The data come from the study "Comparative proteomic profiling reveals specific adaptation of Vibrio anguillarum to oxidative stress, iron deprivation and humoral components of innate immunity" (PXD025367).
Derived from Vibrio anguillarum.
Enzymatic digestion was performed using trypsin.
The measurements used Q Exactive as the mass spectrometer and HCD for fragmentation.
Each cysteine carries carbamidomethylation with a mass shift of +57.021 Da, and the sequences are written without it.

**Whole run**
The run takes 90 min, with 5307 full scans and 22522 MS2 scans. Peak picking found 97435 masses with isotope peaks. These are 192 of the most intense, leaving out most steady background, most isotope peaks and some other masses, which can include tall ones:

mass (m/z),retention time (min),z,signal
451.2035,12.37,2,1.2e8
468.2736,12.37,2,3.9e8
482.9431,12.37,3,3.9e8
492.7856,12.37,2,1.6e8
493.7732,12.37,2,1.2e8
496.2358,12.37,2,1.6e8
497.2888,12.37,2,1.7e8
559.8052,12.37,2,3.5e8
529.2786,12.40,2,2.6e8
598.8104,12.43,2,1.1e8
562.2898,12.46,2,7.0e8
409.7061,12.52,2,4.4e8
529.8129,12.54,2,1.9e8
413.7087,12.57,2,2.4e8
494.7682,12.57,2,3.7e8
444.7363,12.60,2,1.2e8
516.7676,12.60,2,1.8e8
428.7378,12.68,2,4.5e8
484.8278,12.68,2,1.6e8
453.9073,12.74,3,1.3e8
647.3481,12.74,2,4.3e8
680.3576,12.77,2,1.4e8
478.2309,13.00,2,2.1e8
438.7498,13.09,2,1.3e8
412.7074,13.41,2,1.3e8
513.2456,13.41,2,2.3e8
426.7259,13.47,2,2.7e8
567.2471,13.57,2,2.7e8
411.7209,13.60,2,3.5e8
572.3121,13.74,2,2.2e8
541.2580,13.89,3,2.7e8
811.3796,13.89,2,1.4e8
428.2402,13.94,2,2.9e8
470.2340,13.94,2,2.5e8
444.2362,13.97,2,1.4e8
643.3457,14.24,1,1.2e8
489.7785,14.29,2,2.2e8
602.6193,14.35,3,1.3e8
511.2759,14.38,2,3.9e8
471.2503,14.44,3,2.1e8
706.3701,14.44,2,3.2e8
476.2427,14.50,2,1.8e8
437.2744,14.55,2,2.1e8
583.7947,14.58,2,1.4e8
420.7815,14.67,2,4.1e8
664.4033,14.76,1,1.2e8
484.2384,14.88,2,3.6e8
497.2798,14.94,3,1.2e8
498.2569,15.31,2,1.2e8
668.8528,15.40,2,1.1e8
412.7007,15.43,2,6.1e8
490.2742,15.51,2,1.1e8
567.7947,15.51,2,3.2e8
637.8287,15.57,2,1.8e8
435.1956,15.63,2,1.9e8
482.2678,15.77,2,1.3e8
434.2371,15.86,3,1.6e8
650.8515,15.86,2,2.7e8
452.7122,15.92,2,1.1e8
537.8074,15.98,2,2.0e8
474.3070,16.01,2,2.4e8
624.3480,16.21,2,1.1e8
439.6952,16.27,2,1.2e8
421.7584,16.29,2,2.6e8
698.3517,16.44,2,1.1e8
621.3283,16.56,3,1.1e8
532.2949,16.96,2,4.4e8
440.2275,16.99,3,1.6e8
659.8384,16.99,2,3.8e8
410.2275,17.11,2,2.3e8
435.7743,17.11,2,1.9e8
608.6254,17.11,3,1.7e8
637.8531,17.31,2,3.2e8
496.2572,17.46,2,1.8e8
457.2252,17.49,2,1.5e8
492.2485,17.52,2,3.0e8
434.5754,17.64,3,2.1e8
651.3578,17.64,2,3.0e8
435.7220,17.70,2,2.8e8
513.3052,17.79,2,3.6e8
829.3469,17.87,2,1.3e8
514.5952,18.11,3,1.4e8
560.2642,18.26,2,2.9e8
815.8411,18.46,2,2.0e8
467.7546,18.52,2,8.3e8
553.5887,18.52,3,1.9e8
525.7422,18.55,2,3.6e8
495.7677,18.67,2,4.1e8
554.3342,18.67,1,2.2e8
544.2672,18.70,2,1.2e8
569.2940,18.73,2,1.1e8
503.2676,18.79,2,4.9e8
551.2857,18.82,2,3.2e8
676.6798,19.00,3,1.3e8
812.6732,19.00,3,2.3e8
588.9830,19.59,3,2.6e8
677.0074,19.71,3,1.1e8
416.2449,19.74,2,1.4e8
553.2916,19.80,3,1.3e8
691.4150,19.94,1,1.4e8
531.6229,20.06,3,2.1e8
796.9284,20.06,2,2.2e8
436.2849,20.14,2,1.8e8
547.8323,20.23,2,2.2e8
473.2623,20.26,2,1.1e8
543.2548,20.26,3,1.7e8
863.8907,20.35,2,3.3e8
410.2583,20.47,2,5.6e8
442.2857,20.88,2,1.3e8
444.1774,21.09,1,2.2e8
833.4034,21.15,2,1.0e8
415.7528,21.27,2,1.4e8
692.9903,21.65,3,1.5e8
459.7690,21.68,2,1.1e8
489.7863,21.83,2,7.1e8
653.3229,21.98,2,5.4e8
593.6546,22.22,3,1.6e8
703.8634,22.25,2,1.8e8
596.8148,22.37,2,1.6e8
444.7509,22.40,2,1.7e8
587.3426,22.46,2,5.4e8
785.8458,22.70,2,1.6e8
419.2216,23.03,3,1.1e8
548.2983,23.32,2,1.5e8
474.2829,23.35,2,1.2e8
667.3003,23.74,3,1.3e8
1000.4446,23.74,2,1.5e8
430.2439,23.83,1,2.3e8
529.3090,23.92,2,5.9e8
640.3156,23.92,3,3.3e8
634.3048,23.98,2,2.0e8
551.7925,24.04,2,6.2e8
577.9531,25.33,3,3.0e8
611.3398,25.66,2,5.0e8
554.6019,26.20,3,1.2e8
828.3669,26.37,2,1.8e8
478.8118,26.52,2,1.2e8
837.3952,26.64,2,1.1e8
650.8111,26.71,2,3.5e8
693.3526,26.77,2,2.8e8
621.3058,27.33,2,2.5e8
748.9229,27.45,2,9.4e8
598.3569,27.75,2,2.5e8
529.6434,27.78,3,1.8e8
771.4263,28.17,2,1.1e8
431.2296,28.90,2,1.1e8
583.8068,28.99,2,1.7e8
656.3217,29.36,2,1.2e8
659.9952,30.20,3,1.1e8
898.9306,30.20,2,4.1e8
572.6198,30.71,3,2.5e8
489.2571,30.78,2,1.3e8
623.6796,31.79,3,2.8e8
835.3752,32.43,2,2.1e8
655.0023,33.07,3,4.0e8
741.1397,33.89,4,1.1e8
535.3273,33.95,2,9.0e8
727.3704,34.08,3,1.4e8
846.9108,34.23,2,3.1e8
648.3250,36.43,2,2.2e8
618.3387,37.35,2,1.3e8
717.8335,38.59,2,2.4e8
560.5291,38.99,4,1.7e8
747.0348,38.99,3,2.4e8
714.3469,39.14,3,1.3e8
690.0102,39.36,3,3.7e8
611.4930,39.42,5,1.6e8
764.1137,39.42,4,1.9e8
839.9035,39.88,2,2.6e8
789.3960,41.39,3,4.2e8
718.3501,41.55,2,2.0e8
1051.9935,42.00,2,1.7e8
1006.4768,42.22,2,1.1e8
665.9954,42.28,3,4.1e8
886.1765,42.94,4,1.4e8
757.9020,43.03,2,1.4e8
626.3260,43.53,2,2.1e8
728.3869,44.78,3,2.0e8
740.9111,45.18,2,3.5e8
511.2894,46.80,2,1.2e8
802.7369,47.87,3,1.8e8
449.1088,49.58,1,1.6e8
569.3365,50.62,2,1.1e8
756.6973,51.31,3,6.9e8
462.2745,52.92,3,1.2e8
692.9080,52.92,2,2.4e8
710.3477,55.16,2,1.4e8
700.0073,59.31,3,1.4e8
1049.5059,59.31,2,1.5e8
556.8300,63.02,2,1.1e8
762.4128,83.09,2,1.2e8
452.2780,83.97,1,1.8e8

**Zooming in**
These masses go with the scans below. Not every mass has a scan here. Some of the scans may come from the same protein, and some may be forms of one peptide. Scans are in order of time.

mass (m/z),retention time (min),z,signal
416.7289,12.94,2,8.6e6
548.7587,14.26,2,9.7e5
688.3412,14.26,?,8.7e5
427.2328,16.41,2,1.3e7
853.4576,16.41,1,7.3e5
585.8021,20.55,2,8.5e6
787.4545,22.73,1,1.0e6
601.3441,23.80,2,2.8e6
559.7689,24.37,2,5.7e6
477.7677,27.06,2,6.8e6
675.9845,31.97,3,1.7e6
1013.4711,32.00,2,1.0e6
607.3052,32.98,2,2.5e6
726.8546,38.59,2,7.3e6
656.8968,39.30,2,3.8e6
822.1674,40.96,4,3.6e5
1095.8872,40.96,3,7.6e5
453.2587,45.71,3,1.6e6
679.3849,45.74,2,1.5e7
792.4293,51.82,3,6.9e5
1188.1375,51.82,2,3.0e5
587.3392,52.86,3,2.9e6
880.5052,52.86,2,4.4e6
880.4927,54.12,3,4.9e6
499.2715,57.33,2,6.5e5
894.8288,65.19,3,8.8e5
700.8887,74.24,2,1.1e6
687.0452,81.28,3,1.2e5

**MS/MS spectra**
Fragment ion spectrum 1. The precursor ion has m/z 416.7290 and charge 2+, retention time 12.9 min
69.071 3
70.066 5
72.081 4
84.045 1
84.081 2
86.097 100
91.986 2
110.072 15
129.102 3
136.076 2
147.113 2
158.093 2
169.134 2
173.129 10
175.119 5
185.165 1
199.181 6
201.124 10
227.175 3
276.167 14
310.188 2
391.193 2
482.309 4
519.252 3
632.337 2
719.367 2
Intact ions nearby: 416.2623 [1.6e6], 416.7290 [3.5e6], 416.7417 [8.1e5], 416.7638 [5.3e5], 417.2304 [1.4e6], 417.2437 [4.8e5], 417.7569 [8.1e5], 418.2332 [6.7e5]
Peak labels:
86.10  immonium L/I
276.17  y2
201.12  b2
173.13  a2
175.12  y1
519.25  y4
632.34  y5
719.37  y6
391.19  y3
158.09  y1-NH3
84.05  immonium Q-NH3
Suggested sequence: ISIQDTR (prob. 0.99)

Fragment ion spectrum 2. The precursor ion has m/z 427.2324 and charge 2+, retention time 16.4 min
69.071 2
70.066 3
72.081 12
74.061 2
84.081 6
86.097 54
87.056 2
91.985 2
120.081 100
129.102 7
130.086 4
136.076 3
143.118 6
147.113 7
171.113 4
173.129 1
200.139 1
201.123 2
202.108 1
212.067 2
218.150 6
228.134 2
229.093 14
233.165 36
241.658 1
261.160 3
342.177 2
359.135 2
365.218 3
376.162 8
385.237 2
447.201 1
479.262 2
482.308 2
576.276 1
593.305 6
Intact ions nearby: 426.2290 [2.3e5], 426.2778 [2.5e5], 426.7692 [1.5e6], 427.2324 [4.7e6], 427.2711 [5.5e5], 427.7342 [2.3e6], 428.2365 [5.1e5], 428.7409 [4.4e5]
Peak labels:
120.08  immonium F
86.10  immonium L/I
233.17  a2
229.09  internal-NN
376.16  internal-NNF
129.10  y1-H2O
147.11  y1
218.15  y2
84.08  immonium K-NH3
593.31  y5
130.09  y1-NH3
365.22  y3
261.16  b2
87.06  immonium N
228.13  internal-IN
342.18  internal-INN
479.26  y4
201.12  y2-NH3
200.14  y2-H2O
447.20  internal-NNFA
576.28  y5-NH3
Suggested sequence: FINNFAK (prob. 0.99)

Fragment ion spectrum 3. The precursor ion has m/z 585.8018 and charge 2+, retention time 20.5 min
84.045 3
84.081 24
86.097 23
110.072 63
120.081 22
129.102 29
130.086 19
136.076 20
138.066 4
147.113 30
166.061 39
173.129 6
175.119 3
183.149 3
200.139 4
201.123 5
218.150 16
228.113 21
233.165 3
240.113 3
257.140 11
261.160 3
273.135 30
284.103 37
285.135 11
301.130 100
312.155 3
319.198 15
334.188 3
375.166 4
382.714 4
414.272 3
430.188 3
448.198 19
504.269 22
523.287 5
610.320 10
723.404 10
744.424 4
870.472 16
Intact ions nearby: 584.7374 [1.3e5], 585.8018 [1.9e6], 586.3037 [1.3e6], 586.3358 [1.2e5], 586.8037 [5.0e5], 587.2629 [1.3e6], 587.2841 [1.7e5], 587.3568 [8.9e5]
Peak labels:
301.13  b2
110.07  immonium H
273.14  a2
147.11  y1
129.10  y1-H2O
84.08  immonium K-NH3
86.10  immonium L/I
504.27  y9(2+)
120.08  immonium F
136.08  immonium Y
130.09  y1-NH3
448.20  b3
218.15  y2
870.47  y8
319.20  y3
285.14  internal-HF
257.14  internal-HF-CO
610.32  y6
723.40  y7
523.29  y5
201.12  y2-NH3
200.14  y2-H2O
261.16  internal-FL
233.17  internal-FL-CO
430.19  b3-H2O
Suggested sequence: YHFLSGFTAK (prob. 0.99)

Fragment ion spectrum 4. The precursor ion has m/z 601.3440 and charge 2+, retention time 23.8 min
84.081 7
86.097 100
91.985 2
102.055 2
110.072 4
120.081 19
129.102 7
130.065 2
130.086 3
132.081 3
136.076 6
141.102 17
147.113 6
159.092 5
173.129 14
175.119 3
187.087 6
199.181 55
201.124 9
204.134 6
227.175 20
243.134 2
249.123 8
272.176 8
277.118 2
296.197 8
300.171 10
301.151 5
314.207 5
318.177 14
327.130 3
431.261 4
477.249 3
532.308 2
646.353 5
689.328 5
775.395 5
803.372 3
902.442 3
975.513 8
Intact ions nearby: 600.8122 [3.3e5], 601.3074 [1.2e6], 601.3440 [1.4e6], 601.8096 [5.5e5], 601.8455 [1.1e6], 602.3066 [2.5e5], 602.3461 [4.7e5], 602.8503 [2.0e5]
Peak labels:
86.10  immonium L/I
199.18  a2
227.18  b2
318.18  y3
173.13  internal-LS-CO
201.12  internal-LS
975.51  y9
296.20  b3-H2O
84.08  immonium K-NH3
129.10  y1-H2O
147.11  y1
204.13  y2
775.40  y7
314.21  b3
301.15  y3-NH3
646.35  y6
431.26  y4
130.09  y1-NH3
532.31  y5
243.13  internal-LE
102.06  immonium E
Suggested sequence: LLSLENTINGK (prob. 0.99)
Another precursor seems to contribute: LWVNPDCGLK, charge 2, m/z 601.31; its peaks: b2 300.17, y4 477.25, y6 689.33, y7 803.37, y8 902.44

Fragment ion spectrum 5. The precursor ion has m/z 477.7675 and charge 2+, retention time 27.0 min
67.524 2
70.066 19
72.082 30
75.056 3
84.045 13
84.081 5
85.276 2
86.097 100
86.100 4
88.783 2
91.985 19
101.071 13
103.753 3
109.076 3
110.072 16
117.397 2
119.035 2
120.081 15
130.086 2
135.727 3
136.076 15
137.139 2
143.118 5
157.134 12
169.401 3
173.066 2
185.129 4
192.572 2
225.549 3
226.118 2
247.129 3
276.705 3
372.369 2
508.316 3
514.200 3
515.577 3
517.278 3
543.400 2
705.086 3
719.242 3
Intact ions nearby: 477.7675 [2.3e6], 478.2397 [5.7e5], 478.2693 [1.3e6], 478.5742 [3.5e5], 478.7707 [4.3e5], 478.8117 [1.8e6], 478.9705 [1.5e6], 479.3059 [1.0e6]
Peak labels: nothing assigned
Suggested sequence: no confident match

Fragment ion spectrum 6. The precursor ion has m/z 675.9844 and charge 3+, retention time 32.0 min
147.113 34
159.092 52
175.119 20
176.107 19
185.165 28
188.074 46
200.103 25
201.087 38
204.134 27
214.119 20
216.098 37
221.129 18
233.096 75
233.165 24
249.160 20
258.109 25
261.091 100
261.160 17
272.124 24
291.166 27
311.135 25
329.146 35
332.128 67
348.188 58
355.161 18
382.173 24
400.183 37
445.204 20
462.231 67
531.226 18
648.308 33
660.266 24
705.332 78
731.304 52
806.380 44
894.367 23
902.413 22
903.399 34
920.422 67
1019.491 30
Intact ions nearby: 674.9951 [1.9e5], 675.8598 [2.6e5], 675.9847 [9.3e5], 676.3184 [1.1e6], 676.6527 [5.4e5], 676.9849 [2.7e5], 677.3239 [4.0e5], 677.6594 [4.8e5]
Peak labels:
261.09  b2
705.33  y7
233.10  a2
920.42  y9
332.13  b3
462.23  y5
348.19  y4
731.30  b8
159.09  immonium W
806.38  y8
201.09  internal-EA
216.10  internal-NT
329.15  internal-EAAG
903.40  y9-NH3
147.11  y1
648.31  y6
1019.49  y10
204.13  y2
291.17  y3
258.11  internal-GAE
200.10  internal-AAG
272.12  internal-EAA
660.27  b7
894.37  b9
902.41  y9-H2O
445.20  y5-NH3
214.12  internal-VN
531.23  b6
Suggested sequence: MEAAGAEAYLVNTGWNGSGK (prob. 0.99)

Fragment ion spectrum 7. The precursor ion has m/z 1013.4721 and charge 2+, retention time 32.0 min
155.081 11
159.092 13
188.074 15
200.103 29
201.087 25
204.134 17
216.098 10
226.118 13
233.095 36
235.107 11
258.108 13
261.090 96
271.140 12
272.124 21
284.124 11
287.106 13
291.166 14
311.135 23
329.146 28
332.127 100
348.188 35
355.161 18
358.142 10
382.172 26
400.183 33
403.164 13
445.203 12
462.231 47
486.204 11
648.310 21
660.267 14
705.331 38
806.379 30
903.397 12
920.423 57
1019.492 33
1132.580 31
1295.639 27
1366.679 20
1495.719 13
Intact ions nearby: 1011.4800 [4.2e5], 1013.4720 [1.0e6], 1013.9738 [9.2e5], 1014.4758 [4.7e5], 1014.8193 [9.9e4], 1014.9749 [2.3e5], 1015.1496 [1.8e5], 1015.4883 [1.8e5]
Same neutral mass as scan 6, in a different charge state and at about the same time. Shared peaks include that scan's y3, y4, y5, y6, y7, y8, y9 and y10.
Peak labels:
332.13  b3
261.09  b2
920.42  y9
462.23  y5
705.33  y7
233.10  a2
348.19  y4
1019.49  y10
1132.58  y11
806.38  y8
200.10  internal-AAG
329.15  internal-EAAG
1295.64  y12
201.09  internal-EA
272.12  internal-EAA
648.31  y6
1366.68  y13
204.13  y2
291.17  y3
660.27  b7
258.11  internal-GAE
1495.72  y14
403.16  b4
159.09  immonium W
271.14  internal-AAGA
903.40  y9-NH3
445.20  y5-NH3
235.11  internal-AY
216.10  internal-NT
Suggested sequence: MEAAGAEAYLVNTGWNGSGK (prob. 0.99)

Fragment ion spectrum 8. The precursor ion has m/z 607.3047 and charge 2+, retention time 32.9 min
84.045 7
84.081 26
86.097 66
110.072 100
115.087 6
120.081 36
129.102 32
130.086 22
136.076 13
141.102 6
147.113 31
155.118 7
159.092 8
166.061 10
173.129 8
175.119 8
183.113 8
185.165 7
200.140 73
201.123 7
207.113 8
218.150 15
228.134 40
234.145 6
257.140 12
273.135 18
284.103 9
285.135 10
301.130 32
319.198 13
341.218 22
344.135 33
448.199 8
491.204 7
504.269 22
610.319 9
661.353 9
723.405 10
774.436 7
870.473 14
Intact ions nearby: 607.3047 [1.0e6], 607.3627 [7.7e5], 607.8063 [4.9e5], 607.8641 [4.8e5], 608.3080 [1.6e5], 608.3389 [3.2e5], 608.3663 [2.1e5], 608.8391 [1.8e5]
Relative to scan 3, this peptide measures about 43.01 Da heavier. Recurring here: that scan's y1, y2, y3, y6, y7, y8 and y9(2+). Moved by the same mass: scan 3's b2 to 344.14, b3 to 491.20.
Peak labels:
110.07  immonium H
200.14  y2-H2O
86.10  immonium L/I
120.08  immonium F
344.14  b2
129.10  y1-H2O
147.11  y1
84.08  immonium K-NH3
130.09  y1-NH3
504.27  y9(2+)
218.15  y2
870.47  y8
136.08  immonium Y
319.20  y3
257.14  internal-HF-CO
285.14  internal-HF
723.41  y7
610.32  y6
201.12  y2-NH3
491.20  b3
Suggested sequence: [+43.0058]-YHFLSGFTAK (prob. 0.90)

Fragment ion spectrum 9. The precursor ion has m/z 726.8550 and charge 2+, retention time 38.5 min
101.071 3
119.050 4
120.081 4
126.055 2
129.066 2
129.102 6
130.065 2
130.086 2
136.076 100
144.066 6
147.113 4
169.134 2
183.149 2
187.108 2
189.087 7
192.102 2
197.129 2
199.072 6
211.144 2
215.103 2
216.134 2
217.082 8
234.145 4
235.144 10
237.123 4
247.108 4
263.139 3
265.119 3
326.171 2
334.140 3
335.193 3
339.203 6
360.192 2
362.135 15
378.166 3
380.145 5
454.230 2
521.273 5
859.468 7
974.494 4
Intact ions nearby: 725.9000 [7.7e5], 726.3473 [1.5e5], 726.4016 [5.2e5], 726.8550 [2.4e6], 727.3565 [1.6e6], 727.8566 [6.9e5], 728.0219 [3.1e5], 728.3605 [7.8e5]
Peak labels:
136.08  immonium Y
362.14  b3-H2O
235.14  internal-YV-CO
217.08  b2
189.09  a2
859.47  y7
339.20  internal-PLQ
199.07  b2-H2O
129.10  y1-H2O
521.27  y4
380.15  b3
234.15  y2
237.12  internal-TY-CO
147.11  y1
974.49  y8
247.11  internal-TY-H2O
263.14  internal-YV
335.19  y3
378.17  internal-YVD
101.07  immonium Q
265.12  internal-TY
183.15  internal-PL-CO
130.09  y1-NH3
187.11  internal-VD-CO
454.23  internal-DPLQ
211.14  internal-PL
215.10  internal-VD
326.17  internal-DPL
216.13  y2-H2O
Suggested sequence: DTYVDPLQWTSK (prob. 0.99)

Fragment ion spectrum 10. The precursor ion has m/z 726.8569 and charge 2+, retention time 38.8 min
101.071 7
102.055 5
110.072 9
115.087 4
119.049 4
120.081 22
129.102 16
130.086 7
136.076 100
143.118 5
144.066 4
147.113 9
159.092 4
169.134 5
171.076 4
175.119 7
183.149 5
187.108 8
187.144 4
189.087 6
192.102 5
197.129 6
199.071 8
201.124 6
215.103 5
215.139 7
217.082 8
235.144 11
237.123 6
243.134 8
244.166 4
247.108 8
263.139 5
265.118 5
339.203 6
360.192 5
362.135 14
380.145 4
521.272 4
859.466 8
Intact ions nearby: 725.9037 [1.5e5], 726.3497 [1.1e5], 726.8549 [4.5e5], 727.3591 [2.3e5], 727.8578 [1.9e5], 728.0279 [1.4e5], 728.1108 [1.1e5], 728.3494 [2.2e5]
The same precursor as scan 9 and at about the same time. Recurring here: that scan's b2, b3, y1, y4 and y7.
Peak labels:
136.08  immonium Y
129.10  y1-H2O
362.14  b3-H2O
235.14  internal-YV-CO
147.11  y1
187.11  internal-VD-CO
859.47  y7
199.07  b2-H2O
217.08  b2
247.11  internal-TY-H2O
130.09  y1-NH3
101.07  immonium Q
189.09  a2
237.12  internal-TY-CO
339.20  internal-PLQ
215.10  internal-VD
265.12  internal-TY
263.14  internal-YV
380.15  b3
521.27  y4
159.09  immonium W
Suggested sequence: DTYVDPLQWTSK (prob. 0.90)

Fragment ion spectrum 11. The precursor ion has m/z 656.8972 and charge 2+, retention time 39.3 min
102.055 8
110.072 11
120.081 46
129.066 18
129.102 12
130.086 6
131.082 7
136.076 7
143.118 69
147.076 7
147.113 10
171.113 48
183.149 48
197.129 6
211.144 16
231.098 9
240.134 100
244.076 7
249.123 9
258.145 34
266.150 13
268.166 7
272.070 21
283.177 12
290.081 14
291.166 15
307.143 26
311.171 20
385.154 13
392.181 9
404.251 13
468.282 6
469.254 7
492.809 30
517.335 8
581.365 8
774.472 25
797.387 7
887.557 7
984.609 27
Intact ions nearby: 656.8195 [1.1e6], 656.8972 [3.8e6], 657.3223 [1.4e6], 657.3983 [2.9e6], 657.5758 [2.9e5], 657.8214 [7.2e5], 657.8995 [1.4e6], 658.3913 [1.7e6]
Peak labels:
240.13  b3-H2O
143.12  a2
183.15  internal-PI-CO
171.11  b2
258.15  b3
492.81  y10(2+)
984.61  y10
774.47  y8
311.17  b4-H2O
211.14  internal-PI
291.17  y3
404.25  y4
129.10  y1-H2O
147.11  y1
581.37  internal-PIGSLL
517.34  y5
268.17  internal-PIG
887.56  y9
130.09  y1-NH3
468.28  internal-PIGSL
Suggested sequence: GLSAPIGSLLLGSK (prob. 0.99)

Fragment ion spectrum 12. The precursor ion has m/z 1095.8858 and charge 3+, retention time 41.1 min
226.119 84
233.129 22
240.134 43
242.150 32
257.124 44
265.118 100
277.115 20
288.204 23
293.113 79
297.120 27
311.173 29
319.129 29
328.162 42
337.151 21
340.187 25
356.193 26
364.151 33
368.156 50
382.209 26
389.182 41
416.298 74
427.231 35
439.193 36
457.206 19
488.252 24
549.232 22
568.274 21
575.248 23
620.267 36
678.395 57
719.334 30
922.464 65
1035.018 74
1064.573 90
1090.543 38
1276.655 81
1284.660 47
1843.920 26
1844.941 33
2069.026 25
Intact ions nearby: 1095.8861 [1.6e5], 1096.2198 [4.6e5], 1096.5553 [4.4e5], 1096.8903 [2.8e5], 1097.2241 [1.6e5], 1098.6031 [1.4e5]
Peak labels:
265.12  a2
1064.57  y9
226.12  internal-QP
1276.66  y11
293.11  b2
416.30  y3
1035.02  y18(2+)
922.46  y16(2+)
678.40  y5
257.12  internal-AGGA
1090.54  y19-NH3(2+)
620.27  b7
364.15  b3
242.15  internal-IQ
719.33  b8
1843.92  y16
340.19  internal-PIE
2069.03  y18
288.20  y2
549.23  b6
568.27  internal-PIENN
Suggested sequence: YEAGGAAVLGSIQPQPIENNPDGTLDFDKLR (prob. 0.90)

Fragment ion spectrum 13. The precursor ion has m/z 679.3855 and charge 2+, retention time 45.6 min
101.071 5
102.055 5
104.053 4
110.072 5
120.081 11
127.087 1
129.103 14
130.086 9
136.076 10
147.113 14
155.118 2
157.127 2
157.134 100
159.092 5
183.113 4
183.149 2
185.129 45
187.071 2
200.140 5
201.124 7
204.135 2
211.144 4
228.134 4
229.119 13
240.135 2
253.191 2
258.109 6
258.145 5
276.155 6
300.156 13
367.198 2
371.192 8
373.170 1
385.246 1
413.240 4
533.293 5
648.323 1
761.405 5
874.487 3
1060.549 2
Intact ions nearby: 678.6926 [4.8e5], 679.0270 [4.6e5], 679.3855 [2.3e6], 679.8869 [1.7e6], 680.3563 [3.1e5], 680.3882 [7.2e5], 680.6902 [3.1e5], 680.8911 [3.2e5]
Peak labels:
157.13  a2
185.13  b2
129.10  y1-H2O
147.11  y1
300.16  internal-IDA
229.12  internal-ID
130.09  y1-NH3
201.12  internal-SI
276.16  y2
533.29  y5
258.15  y2-H2O
761.41  y7
102.06  immonium E
183.11  internal-SI-H2O
413.24  b4
874.49  y8
187.07  internal-DA
1060.55  y10
648.32  y6
385.25  a4
373.17  internal-LDGS
Suggested sequence: AIIDAILDGSIEK (prob. 0.99)

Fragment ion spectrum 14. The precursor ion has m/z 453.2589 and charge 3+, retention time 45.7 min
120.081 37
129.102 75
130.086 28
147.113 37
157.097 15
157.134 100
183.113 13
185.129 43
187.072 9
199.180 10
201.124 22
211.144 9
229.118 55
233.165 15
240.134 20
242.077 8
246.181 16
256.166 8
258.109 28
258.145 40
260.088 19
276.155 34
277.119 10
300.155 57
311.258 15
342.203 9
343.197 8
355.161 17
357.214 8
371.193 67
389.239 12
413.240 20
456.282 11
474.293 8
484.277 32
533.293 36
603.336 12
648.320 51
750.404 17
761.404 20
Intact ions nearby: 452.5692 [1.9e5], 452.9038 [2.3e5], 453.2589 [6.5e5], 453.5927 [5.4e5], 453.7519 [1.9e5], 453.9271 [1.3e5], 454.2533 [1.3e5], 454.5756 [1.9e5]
Same neutral mass as scan 13, in a different charge state and at about the same time. The peaks in common include scan 13's b2, b4, y1, y2, y5, y6 and y7.
Peak labels:
157.13  a2
129.10  y1-H2O
300.16  internal-IDA
229.12  internal-ID
648.32  y6
185.13  b2
258.15  y2-H2O
147.11  y1
533.29  y5
276.16  y2
484.28  b5
130.09  y1-NH3
201.12  internal-SI
761.40  y7
413.24  b4
260.09  internal-DGS
183.11  internal-SI-H2O
389.24  y3
456.28  a5
342.20  internal-IID
187.07  internal-DA
242.08  internal-DGS-H2O
Suggested sequence: AIIDAILDGSIEK (prob. 0.99)

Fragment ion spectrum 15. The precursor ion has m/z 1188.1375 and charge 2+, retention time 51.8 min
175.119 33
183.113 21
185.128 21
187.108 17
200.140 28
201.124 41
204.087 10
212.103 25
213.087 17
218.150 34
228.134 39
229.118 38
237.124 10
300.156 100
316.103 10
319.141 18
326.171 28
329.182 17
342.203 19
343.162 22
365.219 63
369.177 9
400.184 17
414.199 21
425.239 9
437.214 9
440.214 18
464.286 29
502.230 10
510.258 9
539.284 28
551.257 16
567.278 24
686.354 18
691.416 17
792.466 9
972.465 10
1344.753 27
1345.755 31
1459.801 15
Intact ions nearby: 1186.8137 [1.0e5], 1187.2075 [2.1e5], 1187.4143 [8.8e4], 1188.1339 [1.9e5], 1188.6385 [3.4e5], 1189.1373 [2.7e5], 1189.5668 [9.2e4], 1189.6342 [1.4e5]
Peak labels:
300.16  b3
365.22  y3
201.12  y2-NH3
218.15  y2
1345.76  y12 13C
464.29  y4
200.14  y2-H2O
326.17  internal-PDL
1344.75  y12
567.28  b6-NH3
343.16  internal-DLN
414.20  internal-ADLN
185.13  b2
319.14  internal-NGF
440.21  internal-NPDL
400.18  internal-DLNG
329.18  internal-VQT
691.42  y6
425.24  internal-PDLV
792.47  y7
510.26  b5-NH3
Suggested sequence: LADLNGFSVNPDLVQTNIVFAK (prob. 0.90)

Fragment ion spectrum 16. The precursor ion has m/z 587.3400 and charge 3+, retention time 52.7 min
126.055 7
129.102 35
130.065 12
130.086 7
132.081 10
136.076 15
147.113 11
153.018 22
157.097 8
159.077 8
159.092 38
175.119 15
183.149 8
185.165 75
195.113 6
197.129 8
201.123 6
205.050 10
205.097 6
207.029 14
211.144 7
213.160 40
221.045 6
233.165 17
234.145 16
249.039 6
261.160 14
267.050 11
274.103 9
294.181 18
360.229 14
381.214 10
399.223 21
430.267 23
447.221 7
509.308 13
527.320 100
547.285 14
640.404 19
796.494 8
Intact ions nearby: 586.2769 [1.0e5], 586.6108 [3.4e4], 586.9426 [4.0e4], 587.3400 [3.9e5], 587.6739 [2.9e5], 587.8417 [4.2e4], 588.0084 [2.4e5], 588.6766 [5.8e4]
Peak labels:
527.32  y5
185.17  a2
213.16  b2
129.10  y1-H2O
430.27  y4
640.40  y6
294.18  internal-PPV
233.17  internal-IF-CO
234.15  y2
261.16  internal-IF
360.23  b3
509.31  y5-H2O
147.11  y1
381.21  internal-PPVS
274.10  internal-SAD
183.15  internal-LP-CO
796.49  y8
157.10  internal-GV
159.08  internal-SA
197.13  internal-PV
130.09  y1-NH3
211.14  internal-LP
201.12  internal-LS
195.11  internal-PP
205.10  internal-FG
Suggested sequence: VIFLSADAFGVLPPVSK (prob. 0.99)

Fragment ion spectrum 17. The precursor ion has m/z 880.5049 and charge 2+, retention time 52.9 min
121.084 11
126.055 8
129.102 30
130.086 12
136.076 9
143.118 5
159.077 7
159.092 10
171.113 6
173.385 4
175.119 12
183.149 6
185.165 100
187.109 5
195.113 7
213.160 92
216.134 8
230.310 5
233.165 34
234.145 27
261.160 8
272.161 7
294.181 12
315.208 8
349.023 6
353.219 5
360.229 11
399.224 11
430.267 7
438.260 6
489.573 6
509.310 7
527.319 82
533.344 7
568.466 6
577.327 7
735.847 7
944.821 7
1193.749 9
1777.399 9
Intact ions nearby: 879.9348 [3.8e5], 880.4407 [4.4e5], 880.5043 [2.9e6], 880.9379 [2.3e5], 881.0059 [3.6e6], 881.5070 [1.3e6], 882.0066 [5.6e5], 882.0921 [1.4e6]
The same neutral mass as scan 16, in a different charge state and at about the same time. The peaks in common include scan 16's b2, b3, y2, y4 and y5.
Peak labels:
185.17  a2
213.16  b2
527.32  y5
233.17  internal-IF-CO
129.10  y1-H2O
234.15  y2
130.09  y1-NH3
294.18  internal-PPV
360.23  b3
261.16  internal-IF
216.13  y2-H2O
272.16  internal-LSA
430.27  y4
509.31  y5-H2O
195.11  internal-PP
159.08  internal-SA
187.11  internal-VS
Suggested sequence: VIFLSADAFGVLPPVSK (prob. 0.90)

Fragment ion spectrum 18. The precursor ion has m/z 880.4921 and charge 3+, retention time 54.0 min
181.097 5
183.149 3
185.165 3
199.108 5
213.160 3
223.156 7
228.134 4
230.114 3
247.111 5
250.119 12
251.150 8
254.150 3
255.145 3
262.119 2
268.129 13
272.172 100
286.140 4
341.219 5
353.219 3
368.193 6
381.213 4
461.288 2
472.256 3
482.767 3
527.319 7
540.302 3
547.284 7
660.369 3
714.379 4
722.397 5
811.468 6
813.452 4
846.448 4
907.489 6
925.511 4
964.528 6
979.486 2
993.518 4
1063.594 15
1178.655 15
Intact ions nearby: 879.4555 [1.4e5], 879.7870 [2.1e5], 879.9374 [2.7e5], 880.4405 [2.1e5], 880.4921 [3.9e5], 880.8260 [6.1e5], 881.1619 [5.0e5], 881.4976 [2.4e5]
Peak labels:
272.17  y2
1063.59  b9
1178.66  y11
268.13  internal-PTS-H2O
251.15  b2
223.16  a2
368.19  internal-PGVN
964.53  b8
811.47  y7
722.40  b6
199.11  internal-PT
181.10  internal-PT-H2O
286.14  internal-PTS
925.51  y8
228.13  internal-NL
714.38  internal-PIFNLE
482.77  b8(2+)
255.15  y2-NH3
540.30  internal-PTILD
254.15  internal-PGV
472.26  internal-PIFN
461.29  b4
262.12  internal-FN
Suggested sequence: HIPIFNLEVPTSLPGVNPTILDPR (prob. 0.90)

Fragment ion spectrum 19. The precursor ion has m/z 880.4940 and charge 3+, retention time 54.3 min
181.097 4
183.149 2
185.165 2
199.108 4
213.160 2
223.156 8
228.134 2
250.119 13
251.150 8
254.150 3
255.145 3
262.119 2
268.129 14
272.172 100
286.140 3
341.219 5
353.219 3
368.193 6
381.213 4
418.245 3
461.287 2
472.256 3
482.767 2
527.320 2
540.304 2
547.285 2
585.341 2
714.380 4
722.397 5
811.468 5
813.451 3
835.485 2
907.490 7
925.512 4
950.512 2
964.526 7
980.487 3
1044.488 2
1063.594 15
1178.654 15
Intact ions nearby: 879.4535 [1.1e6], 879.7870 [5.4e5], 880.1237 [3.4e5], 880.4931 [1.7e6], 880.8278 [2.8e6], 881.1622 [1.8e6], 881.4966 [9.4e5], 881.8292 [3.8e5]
The same precursor as scan 18 and at about the same time. Shared peaks include that scan's b6, b8, b8(2+), b9, y2, y7, y8 and y11.
Peak labels:
272.17  y2
1063.59  b9
1178.65  y11
268.13  internal-PTS-H2O
251.15  b2
223.16  a2
964.53  b8
368.19  internal-PGVN
811.47  y7
722.40  b6
181.10  internal-PT-H2O
199.11  internal-PT
925.51  y8
714.38  internal-PIFNLE
286.14  internal-PTS
254.15  internal-PGV
255.15  y2-NH3
418.25  b7(2+)
472.26  internal-PIFN
228.13  internal-NL
835.49  b7
461.29  b4
540.30  internal-PTILD
482.77  b8(2+)
585.34  internal-PIFNL
262.12  internal-FN
Suggested sequence: HIPIFNLEVPTSLPGVNPTILDPR (prob. 0.90)

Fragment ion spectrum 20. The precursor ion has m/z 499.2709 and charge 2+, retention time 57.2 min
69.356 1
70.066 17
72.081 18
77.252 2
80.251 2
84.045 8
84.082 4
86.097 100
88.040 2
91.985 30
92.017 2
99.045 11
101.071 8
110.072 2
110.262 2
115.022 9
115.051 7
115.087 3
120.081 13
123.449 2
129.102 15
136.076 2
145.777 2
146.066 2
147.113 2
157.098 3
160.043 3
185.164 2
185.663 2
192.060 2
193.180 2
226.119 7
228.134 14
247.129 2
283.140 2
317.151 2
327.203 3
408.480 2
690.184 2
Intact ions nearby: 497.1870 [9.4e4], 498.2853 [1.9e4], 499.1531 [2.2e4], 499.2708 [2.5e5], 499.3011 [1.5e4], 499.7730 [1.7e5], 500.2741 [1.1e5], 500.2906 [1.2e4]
Peak labels: nothing assigned
Suggested sequence: unidentified

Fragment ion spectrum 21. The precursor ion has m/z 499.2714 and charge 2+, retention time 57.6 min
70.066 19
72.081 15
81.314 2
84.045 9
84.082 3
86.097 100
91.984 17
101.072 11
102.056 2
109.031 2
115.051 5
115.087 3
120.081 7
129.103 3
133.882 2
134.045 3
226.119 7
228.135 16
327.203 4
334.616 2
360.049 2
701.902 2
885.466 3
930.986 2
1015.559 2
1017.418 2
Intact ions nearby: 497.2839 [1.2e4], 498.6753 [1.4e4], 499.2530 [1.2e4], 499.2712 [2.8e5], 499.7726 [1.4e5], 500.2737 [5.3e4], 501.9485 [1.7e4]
Peak labels: nothing assigned
Suggested sequence: unidentified

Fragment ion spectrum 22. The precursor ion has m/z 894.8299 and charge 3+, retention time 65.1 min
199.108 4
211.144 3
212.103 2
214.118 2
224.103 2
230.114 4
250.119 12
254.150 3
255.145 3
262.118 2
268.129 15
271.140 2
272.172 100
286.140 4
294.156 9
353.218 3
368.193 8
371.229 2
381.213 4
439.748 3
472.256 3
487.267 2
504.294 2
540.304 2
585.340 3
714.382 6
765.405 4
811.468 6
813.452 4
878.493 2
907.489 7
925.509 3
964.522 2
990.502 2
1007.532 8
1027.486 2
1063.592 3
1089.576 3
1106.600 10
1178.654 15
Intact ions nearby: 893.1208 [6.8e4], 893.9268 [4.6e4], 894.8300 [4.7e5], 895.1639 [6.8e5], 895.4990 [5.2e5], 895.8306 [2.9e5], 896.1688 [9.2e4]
Peak labels:
272.17  y2
1178.65  y11
268.13  internal-PTS-H2O
1106.60  b9
294.16  b2
1007.53  b8
368.19  internal-PGVN
811.47  y7
714.38  internal-PIFNLE
286.14  internal-PTS
765.41  b6
199.11  internal-PT
439.75  b7(2+)
1089.58  b9-NH3
1063.59  y10-H2O
255.15  y2-NH3
254.15  internal-PGV
925.51  y8
211.14  internal-IP
472.26  internal-PIFN
585.34  internal-PIFNL
990.50  b8-NH3
878.49  b7
504.29  b4
540.30  internal-PTILD
271.14  internal-GVN
262.12  internal-FN
214.12  internal-VN
212.10  internal-NP
Suggested sequence: [+43.0058]-HIPIFNLEVPTSLPGVNPTILDPR (prob. 0.40); alternatively something else (prob. 0.60)

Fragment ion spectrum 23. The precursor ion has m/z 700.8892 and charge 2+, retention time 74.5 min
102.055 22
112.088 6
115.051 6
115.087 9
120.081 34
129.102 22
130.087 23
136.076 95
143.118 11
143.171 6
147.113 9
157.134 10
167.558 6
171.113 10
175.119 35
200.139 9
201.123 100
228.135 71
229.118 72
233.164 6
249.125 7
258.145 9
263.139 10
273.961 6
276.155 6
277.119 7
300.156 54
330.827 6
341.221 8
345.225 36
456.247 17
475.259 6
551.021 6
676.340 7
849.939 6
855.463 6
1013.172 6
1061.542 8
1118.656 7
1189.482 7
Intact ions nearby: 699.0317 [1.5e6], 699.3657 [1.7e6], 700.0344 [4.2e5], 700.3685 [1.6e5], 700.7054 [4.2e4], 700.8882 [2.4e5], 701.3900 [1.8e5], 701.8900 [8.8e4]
Compared with scan 13, the neutral mass is about 43.01 Da heavier. Shared peaks include scan 13's y1 and y2. Moved by the same mass: scan 13's b2 to 228.14, b4 to 456.25.
Peak labels:
228.14  b2
300.16  internal-IDA
130.09  y1-NH3
129.10  y1-H2O
102.06  immonium E
456.25  b4
200.14  a2
258.15  y2-H2O
147.11  y1
341.22  b3
276.16  y2
115.05  b1
Suggested sequence: [+43.0058]-AIIDAILDGSIEK (prob. 0.85); alternatively something else (prob. 0.15)

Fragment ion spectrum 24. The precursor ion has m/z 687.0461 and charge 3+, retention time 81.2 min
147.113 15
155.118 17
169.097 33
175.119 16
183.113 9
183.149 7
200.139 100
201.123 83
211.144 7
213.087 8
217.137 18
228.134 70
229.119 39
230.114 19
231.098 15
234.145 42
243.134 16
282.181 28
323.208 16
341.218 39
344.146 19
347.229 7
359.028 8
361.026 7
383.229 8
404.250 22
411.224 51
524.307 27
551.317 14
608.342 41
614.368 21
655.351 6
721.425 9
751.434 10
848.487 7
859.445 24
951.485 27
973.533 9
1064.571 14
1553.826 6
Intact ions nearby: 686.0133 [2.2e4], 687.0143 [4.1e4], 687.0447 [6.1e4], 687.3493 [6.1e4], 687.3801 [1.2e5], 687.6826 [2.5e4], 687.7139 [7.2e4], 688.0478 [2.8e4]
Peak labels:
200.14  a2
201.12  internal-LS
228.13  b2
411.22  internal-PALE
234.15  y2
608.34  y6
229.12  internal-LD
341.22  b3
169.10  internal-PA
282.18  internal-IPA
951.49  y9
524.31  internal-PALEI
404.25  y4
344.15  internal-LDD
243.13  internal-LE
323.21  b3-H2O
147.11  y1
551.32  y5
1064.57  y10
751.43  b7
183.11  internal-LS-H2O
721.43  y7
183.15  internal-IP-CO
347.23  y3
211.14  internal-IP
655.35  internal-PALEIM
Suggested sequence: NLIPALEIMLDDLGFGLSK (prob. 0.99)

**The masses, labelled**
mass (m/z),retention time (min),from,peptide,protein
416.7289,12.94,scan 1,ISIQDTR,pckA
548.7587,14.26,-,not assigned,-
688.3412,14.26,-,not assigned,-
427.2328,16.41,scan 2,FINNFAK,pckA
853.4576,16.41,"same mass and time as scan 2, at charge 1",FINNFAK,pckA
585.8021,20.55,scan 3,YHFLSGFTAK,pckA
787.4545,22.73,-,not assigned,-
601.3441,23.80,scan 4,LLSLENTINGK,Low-specificity L-threonine aldolase (A0AAW4BH49)
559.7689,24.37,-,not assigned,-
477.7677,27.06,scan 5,not assigned,-
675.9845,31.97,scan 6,MEAAGAEAYLVNTGWNGSGK,pckA
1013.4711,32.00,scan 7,MEAAGAEAYLVNTGWNGSGK,pckA
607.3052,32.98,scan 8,[+43.0058]-YHFLSGFTAK,pckA
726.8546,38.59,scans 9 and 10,DTYVDPLQWTSK,pckA
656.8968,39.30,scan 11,GLSAPIGSLLLGSK,Low-specificity L-threonine aldolase (A0AAW4BH49)
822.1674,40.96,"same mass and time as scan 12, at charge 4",YEAGGAAVLGSIQPQPIENNPDGTLDFDKLR,Low-specificity L-threonine aldolase (A0AAW4BH49)
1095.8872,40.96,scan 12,YEAGGAAVLGSIQPQPIENNPDGTLDFDKLR,Low-specificity L-threonine aldolase (A0AAW4BH49)
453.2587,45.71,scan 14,AIIDAILDGSIEK,pckA
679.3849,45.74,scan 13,AIIDAILDGSIEK,pckA
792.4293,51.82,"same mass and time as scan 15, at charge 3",LADLNGFSVNPDLVQTNIVFAK,Low-specificity L-threonine aldolase (A0AAW4BH49)
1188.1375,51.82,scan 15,LADLNGFSVNPDLVQTNIVFAK,Low-specificity L-threonine aldolase (A0AAW4BH49)
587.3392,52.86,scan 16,VIFLSADAFGVLPPVSK,pckA
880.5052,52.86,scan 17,VIFLSADAFGVLPPVSK,pckA
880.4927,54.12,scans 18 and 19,HIPIFNLEVPTSLPGVNPTILDPR,pckA
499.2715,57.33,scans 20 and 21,not assigned,-
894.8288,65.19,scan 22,[+43.0058]-HIPIFNLEVPTSLPGVNPTILDPR (only a guess),"pckA, if the peptide is right"
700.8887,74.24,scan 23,[+43.0058]-AIIDAILDGSIEK,pckA
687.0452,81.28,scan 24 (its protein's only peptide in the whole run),NLIPALEIMLDDLGFGLSK,rlmN (rests on one peptide)

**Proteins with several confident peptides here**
- Scans 1, 2, 3, 6, 7, 8, 9, 10, 13, 14, 16, 17, 18, 19 and 23: 8 peptides of Phosphoenolpyruvate carboxykinase (ATP) (pckA, A0A191W0T9). These scans cover residues 358-374, 382-391, 430-449, 451-470, 475-510 and 518-524 of its 542 residues. Scan 22 may belong here too.
- Scans 4, 11, 12 and 15: 4 peptides of Low-specificity L-threonine aldolase (ERJ77_10345, A0AAW4BH49). These scans cover residues 86-116, 131-141, 197-210 and 262-283 of its 334 residues.